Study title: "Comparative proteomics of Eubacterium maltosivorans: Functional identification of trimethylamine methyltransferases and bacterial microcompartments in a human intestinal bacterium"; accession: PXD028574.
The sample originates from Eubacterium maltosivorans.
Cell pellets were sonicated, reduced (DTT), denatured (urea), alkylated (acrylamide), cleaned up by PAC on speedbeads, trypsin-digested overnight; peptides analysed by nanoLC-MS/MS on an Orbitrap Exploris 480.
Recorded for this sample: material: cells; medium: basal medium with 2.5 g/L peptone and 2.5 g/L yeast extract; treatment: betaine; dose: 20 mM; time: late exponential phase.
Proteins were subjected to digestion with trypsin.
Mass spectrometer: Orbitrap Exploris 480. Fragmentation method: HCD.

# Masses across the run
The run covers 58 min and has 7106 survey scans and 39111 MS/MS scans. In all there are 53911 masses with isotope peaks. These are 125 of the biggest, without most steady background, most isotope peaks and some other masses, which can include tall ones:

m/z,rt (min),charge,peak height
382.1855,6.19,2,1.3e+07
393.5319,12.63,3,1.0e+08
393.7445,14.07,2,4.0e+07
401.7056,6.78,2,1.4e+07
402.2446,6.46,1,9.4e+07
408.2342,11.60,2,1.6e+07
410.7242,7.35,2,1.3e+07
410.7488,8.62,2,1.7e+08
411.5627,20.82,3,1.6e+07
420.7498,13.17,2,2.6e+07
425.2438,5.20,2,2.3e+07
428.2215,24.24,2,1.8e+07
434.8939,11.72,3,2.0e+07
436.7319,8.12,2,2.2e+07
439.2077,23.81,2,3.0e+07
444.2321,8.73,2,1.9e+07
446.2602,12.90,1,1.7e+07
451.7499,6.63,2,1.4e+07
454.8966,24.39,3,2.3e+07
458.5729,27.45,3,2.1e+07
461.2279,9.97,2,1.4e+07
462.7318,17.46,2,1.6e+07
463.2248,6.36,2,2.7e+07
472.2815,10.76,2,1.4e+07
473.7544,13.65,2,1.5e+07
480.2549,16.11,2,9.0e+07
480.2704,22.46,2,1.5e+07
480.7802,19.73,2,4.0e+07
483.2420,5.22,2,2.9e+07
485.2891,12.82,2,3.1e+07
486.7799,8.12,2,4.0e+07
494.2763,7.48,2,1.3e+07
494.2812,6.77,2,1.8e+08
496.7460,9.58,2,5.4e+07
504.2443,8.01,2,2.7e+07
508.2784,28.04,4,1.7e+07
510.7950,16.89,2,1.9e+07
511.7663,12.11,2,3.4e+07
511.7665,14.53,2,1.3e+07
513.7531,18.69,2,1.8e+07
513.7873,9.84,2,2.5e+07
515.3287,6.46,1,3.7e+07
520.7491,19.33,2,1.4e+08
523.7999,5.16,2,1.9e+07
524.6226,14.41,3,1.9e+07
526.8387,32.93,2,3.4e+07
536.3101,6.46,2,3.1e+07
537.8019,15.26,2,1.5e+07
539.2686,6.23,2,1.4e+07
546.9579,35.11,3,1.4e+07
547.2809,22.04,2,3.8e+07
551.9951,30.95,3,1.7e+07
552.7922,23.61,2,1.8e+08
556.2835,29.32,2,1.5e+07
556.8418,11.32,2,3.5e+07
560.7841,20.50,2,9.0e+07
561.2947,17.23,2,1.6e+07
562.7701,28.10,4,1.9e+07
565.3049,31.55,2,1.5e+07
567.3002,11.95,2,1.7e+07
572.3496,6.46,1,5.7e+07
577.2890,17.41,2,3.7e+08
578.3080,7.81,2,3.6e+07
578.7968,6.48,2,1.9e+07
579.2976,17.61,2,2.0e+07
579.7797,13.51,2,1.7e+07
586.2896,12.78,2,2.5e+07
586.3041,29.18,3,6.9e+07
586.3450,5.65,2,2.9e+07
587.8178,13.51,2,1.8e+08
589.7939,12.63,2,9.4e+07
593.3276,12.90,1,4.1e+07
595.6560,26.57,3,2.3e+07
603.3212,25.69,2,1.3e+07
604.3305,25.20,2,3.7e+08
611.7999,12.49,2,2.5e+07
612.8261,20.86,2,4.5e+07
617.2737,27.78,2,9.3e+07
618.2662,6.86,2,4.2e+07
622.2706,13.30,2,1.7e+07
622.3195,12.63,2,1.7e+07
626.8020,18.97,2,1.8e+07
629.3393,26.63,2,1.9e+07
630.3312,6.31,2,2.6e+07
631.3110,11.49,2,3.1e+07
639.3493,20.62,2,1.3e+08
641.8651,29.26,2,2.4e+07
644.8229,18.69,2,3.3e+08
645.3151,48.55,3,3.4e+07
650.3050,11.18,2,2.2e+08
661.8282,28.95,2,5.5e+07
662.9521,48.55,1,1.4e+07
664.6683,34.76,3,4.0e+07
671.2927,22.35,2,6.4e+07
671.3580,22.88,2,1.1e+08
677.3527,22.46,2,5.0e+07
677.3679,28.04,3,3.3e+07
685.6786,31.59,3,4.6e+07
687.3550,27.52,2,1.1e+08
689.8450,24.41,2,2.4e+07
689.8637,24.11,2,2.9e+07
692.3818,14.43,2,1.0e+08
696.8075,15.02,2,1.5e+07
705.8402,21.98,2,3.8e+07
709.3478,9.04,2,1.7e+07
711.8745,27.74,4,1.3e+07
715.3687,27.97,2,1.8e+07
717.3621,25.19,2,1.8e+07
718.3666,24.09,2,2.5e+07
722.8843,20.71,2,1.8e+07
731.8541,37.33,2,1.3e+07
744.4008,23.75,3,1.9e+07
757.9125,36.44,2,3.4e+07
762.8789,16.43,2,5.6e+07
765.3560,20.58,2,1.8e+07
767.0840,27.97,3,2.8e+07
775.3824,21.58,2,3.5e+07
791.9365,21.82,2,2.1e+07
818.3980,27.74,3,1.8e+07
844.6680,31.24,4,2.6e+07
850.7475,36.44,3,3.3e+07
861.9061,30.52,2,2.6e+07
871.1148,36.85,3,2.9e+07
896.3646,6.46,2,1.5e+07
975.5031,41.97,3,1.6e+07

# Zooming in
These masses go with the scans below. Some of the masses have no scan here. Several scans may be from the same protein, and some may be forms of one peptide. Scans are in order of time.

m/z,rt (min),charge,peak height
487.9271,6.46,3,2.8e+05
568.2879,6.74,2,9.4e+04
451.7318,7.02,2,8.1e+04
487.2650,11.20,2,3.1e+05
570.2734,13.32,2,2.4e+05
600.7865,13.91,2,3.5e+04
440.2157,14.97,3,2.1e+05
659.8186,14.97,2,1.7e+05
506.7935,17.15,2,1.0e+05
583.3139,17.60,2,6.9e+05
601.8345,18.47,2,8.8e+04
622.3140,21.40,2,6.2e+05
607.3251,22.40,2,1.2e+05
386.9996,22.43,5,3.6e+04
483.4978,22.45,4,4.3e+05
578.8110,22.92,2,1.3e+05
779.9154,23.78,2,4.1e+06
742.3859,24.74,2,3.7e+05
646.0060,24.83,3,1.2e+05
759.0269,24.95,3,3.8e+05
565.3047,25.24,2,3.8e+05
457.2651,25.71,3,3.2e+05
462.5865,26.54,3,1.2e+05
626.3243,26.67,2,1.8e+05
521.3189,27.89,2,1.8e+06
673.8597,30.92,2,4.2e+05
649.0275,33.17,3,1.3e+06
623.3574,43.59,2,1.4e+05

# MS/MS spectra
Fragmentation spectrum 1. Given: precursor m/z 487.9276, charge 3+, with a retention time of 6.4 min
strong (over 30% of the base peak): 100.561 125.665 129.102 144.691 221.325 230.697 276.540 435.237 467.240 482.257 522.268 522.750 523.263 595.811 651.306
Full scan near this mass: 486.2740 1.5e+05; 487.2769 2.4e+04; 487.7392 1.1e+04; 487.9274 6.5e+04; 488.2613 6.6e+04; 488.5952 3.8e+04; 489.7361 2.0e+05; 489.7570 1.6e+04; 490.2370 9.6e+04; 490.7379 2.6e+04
Ion assignments:
* 435.237 = y3
* 522.268 = y4
* 651.306 = y5
* 467.240 = y8^2
* 595.811 = y10^2
* 522.750 = y9-18^2
* 482.257 = prec-17^3
Hits:
1. GTLKEPGKESPYR, highly likely
Protein: Glutamine--tRNA ligase (CPZ25_004265, A0A4P9C544)

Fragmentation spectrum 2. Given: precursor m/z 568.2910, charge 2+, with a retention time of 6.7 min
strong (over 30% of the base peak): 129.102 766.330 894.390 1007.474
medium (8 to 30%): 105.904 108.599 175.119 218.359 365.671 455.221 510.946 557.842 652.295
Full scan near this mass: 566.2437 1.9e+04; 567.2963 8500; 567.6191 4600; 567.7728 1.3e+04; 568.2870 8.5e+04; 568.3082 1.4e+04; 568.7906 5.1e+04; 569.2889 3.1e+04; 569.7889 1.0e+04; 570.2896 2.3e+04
Ion assignments:
* 175.119 = y1
* 652.295 = y6
* 766.330 = y7
* 894.390 = y8
* 1007.474 = y9
Hits:
1. KIQNMGGTMR, almost certain
Protein: CTP synthase (pyrG, A0A4P9CAG8)

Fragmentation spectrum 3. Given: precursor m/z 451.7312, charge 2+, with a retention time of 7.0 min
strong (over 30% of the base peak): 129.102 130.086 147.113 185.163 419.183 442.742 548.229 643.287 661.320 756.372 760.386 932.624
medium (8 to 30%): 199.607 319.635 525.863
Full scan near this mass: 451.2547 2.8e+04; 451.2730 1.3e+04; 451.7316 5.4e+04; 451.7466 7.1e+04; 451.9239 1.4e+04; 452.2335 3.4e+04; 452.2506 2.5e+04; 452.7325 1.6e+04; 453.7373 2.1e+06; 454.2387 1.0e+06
Ion assignments:
* 419.183 = y3
* 548.229 = y4
* 661.320 = y5
* 760.386 = y6
Hits:
1. AAVIEEDR, almost certain
Protein: Dihydrolipoyl dehydrogenase (lpdA, A0A4P9C7H3)

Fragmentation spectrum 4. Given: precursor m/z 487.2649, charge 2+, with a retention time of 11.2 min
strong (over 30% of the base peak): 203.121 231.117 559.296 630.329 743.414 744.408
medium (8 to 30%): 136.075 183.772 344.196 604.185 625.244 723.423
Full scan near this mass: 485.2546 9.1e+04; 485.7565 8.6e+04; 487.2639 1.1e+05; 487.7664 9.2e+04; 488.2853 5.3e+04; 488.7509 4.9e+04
Ion assignments:
* 559.296 = y7
* 630.329 = y8
* 743.414 = y9
* 231.117 = b2
* 344.196 = b3
* 203.121 = a2
Hits:
1. MVLAGAGGAAR, highly likely
Protein: Shikimate dehydrogenase (NADP(+)) (aroE, A0A4P9CDP5)

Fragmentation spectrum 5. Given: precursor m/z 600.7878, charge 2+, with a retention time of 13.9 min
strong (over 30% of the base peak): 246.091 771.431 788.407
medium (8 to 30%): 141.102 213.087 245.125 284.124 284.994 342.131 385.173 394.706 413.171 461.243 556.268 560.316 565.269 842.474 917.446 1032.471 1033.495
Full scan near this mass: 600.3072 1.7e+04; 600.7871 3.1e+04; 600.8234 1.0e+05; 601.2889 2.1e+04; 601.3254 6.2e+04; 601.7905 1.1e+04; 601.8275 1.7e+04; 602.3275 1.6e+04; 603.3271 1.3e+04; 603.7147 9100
Ion assignments:
* 461.243 = y4
* 560.316 = y5
* 788.407 = y7
* 394.706 = y7^2
* 917.446 = y8
* 1032.471 = y9
* 565.269 = y10^2
* 284.124 = b3
* 413.171 = b4
* 556.268 = y10-18^2
* 141.102 = a2
* 385.173 = a4
* 213.087 = internal PD
* 342.131 = internal PDE
Hits:
1. APDEPMVTGQR, almost certain
Protein: V-type ATP synthase alpha chain (atpA, A0A4P9CF48)

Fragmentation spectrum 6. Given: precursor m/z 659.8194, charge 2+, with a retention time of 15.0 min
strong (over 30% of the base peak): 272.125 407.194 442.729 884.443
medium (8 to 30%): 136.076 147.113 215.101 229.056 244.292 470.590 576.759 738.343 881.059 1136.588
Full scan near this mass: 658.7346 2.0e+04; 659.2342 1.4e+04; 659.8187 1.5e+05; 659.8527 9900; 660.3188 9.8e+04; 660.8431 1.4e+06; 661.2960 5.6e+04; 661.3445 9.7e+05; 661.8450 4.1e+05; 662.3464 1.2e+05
Ion assignments:
* 147.113 = y1
* 884.443 = y7
* 442.729 = y7^2
* 215.101 = b2
* 272.125 = b3
* 738.343 = internal PSKDFY
* 136.076 = immonium Y
Hits:
1. VDGYPSKDFYK, highly likely
Protein: Ribulokinase (araB, A0A4P9C5G8)

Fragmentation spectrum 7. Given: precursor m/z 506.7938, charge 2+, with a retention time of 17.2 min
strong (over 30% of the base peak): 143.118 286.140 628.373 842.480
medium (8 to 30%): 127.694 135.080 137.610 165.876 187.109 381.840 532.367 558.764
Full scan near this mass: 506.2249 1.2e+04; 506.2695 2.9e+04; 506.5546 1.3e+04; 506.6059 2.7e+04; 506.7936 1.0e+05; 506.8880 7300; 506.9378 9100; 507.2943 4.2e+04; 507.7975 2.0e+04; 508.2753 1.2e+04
Ion assignments:
* 628.373 = y5
* 842.480 = y7
* 286.140 = b3
* 143.118 = a2
Hits:
1. GIDVPKLDR, highly likely
Protein: V-type ATP synthase alpha chain (atpA, A0A4P9CF48)

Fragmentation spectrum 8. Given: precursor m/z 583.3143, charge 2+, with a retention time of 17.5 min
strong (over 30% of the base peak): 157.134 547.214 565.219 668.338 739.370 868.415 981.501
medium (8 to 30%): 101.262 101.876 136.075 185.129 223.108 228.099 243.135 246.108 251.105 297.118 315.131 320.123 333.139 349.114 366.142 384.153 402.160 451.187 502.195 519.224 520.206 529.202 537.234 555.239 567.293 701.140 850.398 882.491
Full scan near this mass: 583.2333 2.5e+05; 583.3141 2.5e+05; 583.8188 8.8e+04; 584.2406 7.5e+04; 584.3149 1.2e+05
Ion assignments:
* 567.293 = y5
* 668.338 = y6
* 739.370 = y7
* 868.415 = y8
* 981.501 = y9
* 185.129 = b2
* 850.398 = y8-18
* 157.134 = a2
* 243.135 = internal IE
* 136.075 = immonium Y
Hits:
1. ALIEATAYGTR, almost certain
Protein: Ribulokinase (araB, A0A4P9C5G8)

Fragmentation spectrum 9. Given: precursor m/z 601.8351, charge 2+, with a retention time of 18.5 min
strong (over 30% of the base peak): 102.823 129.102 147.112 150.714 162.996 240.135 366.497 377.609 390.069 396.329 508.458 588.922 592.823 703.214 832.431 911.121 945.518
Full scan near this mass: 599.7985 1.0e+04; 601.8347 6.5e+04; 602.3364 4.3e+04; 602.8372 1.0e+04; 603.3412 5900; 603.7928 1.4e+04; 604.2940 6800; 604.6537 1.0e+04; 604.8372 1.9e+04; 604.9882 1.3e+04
Ion assignments: no assignments
Hits: unassigned

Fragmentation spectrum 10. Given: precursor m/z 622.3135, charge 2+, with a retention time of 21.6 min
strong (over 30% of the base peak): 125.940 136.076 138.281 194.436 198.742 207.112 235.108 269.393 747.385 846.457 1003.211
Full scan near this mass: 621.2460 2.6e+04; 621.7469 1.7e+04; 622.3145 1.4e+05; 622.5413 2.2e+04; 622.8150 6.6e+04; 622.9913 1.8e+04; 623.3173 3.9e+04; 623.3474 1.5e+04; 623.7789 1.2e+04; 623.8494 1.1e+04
Ion assignments:
* 747.385 = y7
* 846.457 = y8
* 235.108 = b2
* 207.112 = a2
* 136.076 = immonium Y
Hits:
1. AYYVDVVTEGK, highly likely
Protein: Nucleoside hydrolase (CPZ25_003450, A0A4P9C732)

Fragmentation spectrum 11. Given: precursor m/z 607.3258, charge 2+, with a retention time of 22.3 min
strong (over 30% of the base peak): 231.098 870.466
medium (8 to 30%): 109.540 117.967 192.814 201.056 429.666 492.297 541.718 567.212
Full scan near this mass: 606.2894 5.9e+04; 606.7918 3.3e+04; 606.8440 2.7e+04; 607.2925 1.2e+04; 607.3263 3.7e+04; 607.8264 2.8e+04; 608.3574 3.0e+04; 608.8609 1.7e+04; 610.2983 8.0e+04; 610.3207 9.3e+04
Ion assignments:
* 870.466 = y7
* 231.098 = b2
Hits:
1. TEIPEEIINR, about even
Protein: L-serine ammonia-lyase (CPZ25_013610, A0A4P9CBT8), if the peptide is right

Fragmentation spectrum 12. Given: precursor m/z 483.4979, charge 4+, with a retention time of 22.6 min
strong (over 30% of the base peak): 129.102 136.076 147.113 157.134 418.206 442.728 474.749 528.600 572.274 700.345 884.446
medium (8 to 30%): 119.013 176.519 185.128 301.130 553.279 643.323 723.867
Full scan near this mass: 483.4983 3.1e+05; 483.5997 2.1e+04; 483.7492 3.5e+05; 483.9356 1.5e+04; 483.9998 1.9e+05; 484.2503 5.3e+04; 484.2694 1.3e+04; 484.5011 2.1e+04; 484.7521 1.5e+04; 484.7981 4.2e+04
Ion assignments:
* 147.113 = y1
* 572.274 = y4
* 723.867 = y12^2
* 528.600 = y13^3
* 185.128 = b2
* 884.446 = b8
* 442.728 = b8^2
* 129.102 = y1-18
* 157.134 = a2
* 301.130 = internal YH
* 136.076 = immonium Y
Hits:
1. ALYHKVDGYPSKDFYK, highly likely
Protein: Ribulokinase (araB, A0A4P9C5G8)

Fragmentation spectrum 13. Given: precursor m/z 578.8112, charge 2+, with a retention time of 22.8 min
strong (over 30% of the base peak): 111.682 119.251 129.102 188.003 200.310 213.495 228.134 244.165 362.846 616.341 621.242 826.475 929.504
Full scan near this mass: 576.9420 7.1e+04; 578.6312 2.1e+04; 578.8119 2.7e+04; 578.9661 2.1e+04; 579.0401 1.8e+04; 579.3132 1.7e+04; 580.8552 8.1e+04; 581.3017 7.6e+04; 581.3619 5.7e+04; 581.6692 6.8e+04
Ion assignments:
* 616.341 = y6
* 826.475 = y8
* 929.504 = y9
* 228.134 = b2
Hits:
1. LNCPISPIGSR, highly likely
Protein: Ribulokinase (araB, A0A4P9C5G8)

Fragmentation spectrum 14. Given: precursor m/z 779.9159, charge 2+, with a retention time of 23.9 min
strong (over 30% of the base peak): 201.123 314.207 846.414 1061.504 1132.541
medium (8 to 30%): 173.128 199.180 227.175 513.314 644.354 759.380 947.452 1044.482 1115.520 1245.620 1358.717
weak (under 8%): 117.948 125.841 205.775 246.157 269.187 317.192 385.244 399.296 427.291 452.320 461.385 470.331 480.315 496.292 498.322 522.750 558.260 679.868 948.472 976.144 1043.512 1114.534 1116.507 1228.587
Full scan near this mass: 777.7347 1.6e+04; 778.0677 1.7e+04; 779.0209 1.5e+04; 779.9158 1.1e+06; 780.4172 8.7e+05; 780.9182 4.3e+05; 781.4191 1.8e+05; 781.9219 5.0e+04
Ion assignments:
* 246.157 = y2
* 317.192 = y3
* 513.314 = y5
* 644.354 = y6
* 759.380 = y7
* 846.414 = y8
* 947.452 = y9
* 1061.504 = y10
* 1132.541 = y11
* 1245.620 = y12
* 1358.717 = y13
* 201.123 = b2
* 314.207 = b3
* 427.291 = b4
* 496.292 = y5-17
* 1044.482 = y10-17
* 1114.534 = y11-18
* 1115.520 = y11-17
* 558.260 = y11-17^2
* 1228.587 = y12-17
* 480.315 = b5-18
* 173.128 = a2
* 399.296 = a4
* 199.180 = internal LI-28
* 227.175 = internal LI
Hits:
1. TVLIANTSDMPVAAR, almost certain
Protein: V-type ATP synthase alpha chain (atpA, A0A4P9CF48)

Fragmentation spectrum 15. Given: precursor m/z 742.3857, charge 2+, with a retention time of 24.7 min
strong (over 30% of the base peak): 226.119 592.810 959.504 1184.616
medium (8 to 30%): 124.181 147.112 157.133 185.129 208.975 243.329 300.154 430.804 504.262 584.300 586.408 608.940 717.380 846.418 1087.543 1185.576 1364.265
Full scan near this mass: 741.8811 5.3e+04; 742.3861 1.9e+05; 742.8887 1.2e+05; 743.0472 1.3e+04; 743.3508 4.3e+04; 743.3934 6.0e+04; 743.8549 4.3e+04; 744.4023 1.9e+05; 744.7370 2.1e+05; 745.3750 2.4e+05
Ion assignments:
* 147.112 = y1
* 504.262 = y4
* 717.380 = y6
* 846.418 = y7
* 959.504 = y8
* 1087.543 = y9
* 1184.616 = y10
* 592.810 = y10^2
* 185.129 = b2
* 300.154 = b3
* 584.300 = y10-17^2
* 157.133 = a2
* 226.119 = internal PQ
Hits:
1. ALDPQLENVVEEK, almost certain
Protein: Ribulokinase (araB, A0A4P9C5G8)

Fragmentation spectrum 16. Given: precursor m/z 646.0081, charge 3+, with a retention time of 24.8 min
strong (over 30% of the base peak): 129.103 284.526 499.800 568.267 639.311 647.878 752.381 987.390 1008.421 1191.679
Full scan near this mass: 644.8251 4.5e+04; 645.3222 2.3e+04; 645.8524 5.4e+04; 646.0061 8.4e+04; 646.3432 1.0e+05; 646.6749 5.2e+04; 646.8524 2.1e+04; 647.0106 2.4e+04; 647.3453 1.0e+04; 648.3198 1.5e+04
Ion assignments:
* 568.267 = y4
* 639.311 = y5
* 752.381 = y6
Hits:
1. IVKVDIDENSALATEYR, about even
Protein: Thioredoxin (trxA, A0A4P9C9U5), if the peptide is right

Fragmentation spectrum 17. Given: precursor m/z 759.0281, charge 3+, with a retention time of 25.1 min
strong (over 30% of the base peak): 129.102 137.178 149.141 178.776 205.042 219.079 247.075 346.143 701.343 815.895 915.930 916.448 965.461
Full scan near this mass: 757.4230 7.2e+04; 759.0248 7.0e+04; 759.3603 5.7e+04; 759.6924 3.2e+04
Ion assignments:
* 815.895 = y15^2
* 915.930 = y17^2
* 965.461 = y18^2
* 247.075 = b2
* 346.143 = b3
* 219.079 = a2
Hits:
1. DMVVAEETHGEDGLGGVKFER, about even
Protein: Nucleoside hydrolase (CPZ25_003450, A0A4P9C732), if the peptide is right

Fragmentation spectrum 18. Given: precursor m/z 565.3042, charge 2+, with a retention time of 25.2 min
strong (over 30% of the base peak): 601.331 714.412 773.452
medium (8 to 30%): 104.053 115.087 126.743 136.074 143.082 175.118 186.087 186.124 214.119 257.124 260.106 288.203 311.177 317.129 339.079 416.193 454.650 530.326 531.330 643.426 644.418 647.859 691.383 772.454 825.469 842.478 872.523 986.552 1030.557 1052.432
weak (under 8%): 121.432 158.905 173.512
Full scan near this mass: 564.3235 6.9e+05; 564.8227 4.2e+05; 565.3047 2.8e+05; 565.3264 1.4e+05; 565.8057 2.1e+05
Ion assignments:
* 175.118 = y1
* 288.203 = y2
* 601.331 = y5
* 714.412 = y6
* 842.478 = y7
* 416.193 = b4
* 317.129 = internal GMQ
* 104.053 = immonium M
Hits:
1. VGMQLPSELR, almost certain
Protein: L-serine ammonia-lyase (CPZ25_013610, A0A4P9CBT8)

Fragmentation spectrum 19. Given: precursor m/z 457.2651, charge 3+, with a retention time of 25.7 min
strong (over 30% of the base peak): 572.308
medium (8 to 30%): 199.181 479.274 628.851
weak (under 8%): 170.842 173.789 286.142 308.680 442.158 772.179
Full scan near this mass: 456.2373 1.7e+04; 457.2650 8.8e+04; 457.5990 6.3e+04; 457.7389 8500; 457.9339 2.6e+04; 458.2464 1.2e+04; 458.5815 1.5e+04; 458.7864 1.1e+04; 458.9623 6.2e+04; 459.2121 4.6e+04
Ion assignments:
* 308.680 = y5^2
* 479.274 = y8^2
* 572.308 = y10^2
* 628.851 = y11^2
* 199.181 = a2
* 286.142 = internal GEV
Hits:
1. LIGEVIELRGDR, highly likely
Protein: V-type ATP synthase alpha chain (atpA, A0A4P9CF48)

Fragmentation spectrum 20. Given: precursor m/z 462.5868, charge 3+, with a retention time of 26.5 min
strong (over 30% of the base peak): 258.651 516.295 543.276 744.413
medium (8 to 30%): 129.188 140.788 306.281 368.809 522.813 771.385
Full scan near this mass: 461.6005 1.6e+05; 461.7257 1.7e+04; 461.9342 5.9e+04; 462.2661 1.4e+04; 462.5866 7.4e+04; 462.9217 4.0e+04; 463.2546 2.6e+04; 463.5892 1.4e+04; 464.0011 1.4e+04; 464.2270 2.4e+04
Ion assignments:
* 516.295 = y4
* 258.651 = y4^2
* 543.276 = b5
* 771.385 = b7
Hits:
1. KDGEIVEVPMLR, highly likely
Protein: V-type ATP synthase alpha chain (atpA, A0A4P9CF48)

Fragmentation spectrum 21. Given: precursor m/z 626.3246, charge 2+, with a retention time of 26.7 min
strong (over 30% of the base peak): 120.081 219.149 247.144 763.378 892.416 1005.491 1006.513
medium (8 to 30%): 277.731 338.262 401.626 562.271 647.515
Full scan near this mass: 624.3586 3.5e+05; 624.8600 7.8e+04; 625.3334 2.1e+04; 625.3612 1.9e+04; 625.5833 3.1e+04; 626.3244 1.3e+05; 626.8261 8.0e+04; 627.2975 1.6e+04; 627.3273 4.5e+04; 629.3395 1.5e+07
Ion assignments:
* 763.378 = y7
* 892.416 = y8
* 1005.491 = y9
* 247.144 = b2
* 219.149 = a2
* 120.081 = immonium F
Hits:
1. FVIETMEAGVR, highly likely
Protein: L-serine ammonia-lyase (CPZ25_013610, A0A4P9CBT8)

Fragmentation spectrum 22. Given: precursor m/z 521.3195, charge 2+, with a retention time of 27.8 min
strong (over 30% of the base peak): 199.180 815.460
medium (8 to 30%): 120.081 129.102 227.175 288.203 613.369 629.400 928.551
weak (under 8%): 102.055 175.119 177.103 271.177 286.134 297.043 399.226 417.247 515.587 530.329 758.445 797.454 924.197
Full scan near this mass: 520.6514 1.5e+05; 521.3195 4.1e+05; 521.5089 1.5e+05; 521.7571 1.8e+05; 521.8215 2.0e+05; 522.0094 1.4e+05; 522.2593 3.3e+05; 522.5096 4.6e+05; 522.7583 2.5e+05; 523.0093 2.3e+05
Ion assignments:
* 175.119 = y1
* 288.203 = y2
* 417.247 = y3
* 530.329 = y4
* 629.400 = y5
* 758.445 = y6
* 815.460 = y7
* 928.551 = y8
* 227.175 = b2
* 271.177 = y2-17
* 797.454 = y7-18
* 399.226 = y7-18^2
* 199.180 = a2
* 102.055 = immonium E
Hits:
1. LIGEVIELR, almost certain
Protein: V-type ATP synthase alpha chain (atpA, A0A4P9CF48)

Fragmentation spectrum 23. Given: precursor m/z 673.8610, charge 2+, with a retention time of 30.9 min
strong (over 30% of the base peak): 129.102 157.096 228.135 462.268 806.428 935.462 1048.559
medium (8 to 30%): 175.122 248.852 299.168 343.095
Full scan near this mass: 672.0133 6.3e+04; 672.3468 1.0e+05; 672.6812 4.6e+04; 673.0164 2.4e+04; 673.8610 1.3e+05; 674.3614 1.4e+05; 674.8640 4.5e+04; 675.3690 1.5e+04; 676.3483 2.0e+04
Ion assignments:
* 462.268 = y4
* 806.428 = y7
* 935.462 = y8
* 1048.559 = y9
* 157.096 = b2
* 228.135 = b3
* 299.168 = b4
* 129.102 = a2
Hits:
1. GVAALEMNVPFAK, almost certain
Protein: V-type ATP synthase alpha chain (atpA, A0A4P9CF48)

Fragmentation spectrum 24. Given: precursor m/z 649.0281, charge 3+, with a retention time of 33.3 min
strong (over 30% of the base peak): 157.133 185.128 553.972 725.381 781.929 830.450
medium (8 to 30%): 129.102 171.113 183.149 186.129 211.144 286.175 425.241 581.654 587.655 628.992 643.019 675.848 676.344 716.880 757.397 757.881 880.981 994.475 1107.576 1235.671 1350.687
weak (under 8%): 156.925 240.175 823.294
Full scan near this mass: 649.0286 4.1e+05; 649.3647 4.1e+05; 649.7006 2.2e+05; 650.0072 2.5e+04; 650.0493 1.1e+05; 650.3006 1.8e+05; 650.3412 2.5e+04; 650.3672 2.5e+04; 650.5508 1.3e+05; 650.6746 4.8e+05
Ion assignments:
* 994.475 = y9
* 1107.576 = y10
* 1235.671 = y11
* 1350.687 = y12
* 675.848 = y12^2
* 725.381 = y13^2
* 781.929 = y14^2
* 830.450 = y15^2
* 553.972 = y15^3
* 880.981 = y16^2
* 587.655 = y16^3
* 185.128 = b2
* 286.175 = b3
* 757.881 = b14^2
* 129.102 = y1-18
* 716.880 = y13-17^2
* 157.133 = a2
* 643.019 = prec-18^3
* 183.149 = internal PI-28
* 211.144 = internal PI
* 425.241 = internal PIVD
* 186.129 = b2 13C
* 676.344 = y12^2 13C
Hits:
1. ALTPIVDKLSEEMSGKVK, almost certain
Protein: Thioredoxin (trxA, A0A4P9C9U5)

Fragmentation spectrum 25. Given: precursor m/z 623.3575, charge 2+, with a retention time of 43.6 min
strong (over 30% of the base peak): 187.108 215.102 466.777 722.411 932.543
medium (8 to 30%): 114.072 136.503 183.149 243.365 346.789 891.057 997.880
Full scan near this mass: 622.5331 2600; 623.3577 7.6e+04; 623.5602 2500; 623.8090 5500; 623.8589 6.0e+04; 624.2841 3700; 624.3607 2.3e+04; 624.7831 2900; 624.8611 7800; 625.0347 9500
Ion assignments:
* 722.411 = y6
* 932.543 = y8
* 466.777 = y8^2
* 215.102 = b2
* 187.108 = a2
Hits:
1. DVVPLVTDLFK, highly likely
Protein: S-ribosylhomocysteine lyase (CPZ25_007310, A0A4P9C6U7)

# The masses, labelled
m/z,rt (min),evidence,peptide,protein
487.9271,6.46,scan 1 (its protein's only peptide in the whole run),GTLKEPGKESPYR,Glutamine--tRNA ligase (A0A4P9C544) (rests on one peptide)
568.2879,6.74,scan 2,KIQNMGGTMR,pyrG
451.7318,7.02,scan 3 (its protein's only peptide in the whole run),AAVIEEDR,lpdA (rests on one peptide)
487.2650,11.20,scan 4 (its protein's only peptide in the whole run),MVLAGAGGAAR,aroE (rests on one peptide)
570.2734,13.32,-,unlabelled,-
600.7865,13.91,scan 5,APDEPMVTGQR,atpA
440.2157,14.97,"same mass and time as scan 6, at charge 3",VDGYPSKDFYK,araB
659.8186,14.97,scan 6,VDGYPSKDFYK,araB
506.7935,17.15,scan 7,GIDVPKLDR,atpA
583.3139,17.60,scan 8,ALIEATAYGTR,araB
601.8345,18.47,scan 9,unlabelled,-
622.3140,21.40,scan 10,AYYVDVVTEGK,Nucleoside hydrolase (A0A4P9C732)
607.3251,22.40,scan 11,TEIPEEIINR (uncertain),"L-serine ammonia-lyase (A0A4P9CBT8), if the peptide is right"
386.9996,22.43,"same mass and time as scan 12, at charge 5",ALYHKVDGYPSKDFYK,araB
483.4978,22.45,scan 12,ALYHKVDGYPSKDFYK,araB
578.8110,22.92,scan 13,LNCPISPIGSR,araB
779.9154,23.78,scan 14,TVLIANTSDMPVAAR,atpA
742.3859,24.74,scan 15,ALDPQLENVVEEK,araB
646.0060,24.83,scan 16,IVKVDIDENSALATEYR (uncertain),"trxA, if the peptide is right"
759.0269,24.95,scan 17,DMVVAEETHGEDGLGGVKFER (uncertain),"Nucleoside hydrolase (A0A4P9C732), if the peptide is right"
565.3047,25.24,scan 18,VGMQLPSELR,L-serine ammonia-lyase (A0A4P9CBT8)
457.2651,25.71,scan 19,LIGEVIELRGDR,atpA
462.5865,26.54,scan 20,KDGEIVEVPMLR,atpA
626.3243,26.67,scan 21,FVIETMEAGVR,L-serine ammonia-lyase (A0A4P9CBT8)
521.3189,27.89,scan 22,LIGEVIELR,atpA
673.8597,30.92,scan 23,GVAALEMNVPFAK,atpA
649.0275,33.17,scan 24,ALTPIVDKLSEEMSGKVK,trxA
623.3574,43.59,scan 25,DVVPLVTDLFK,S-ribosylhomocysteine lyase (A0A4P9C6U7)

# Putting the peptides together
- Scans 5, 7, 14, 19, 20, 22 and 23: 7 peptides of V-type ATP synthase alpha chain (atpA, A0A4P9CF48). These scans cover residues 36-47, 106-114, 179-190, 205-215, 290-304 and 533-545 of its 592 residues.
- Scans 6, 8, 12, 13 and 15: 5 peptides of Ribulokinase (araB, A0A4P9C5G8). These scans cover residues 206-245 and 415-425 of its 556 residues.
- Scans 18 and 21: 2 peptides of L-serine ammonia-lyase (CPZ25_013610, A0A4P9CBT8). These scans cover residues 280-290 and 494-503 of its 530 residues. Scan 11 may belong here too.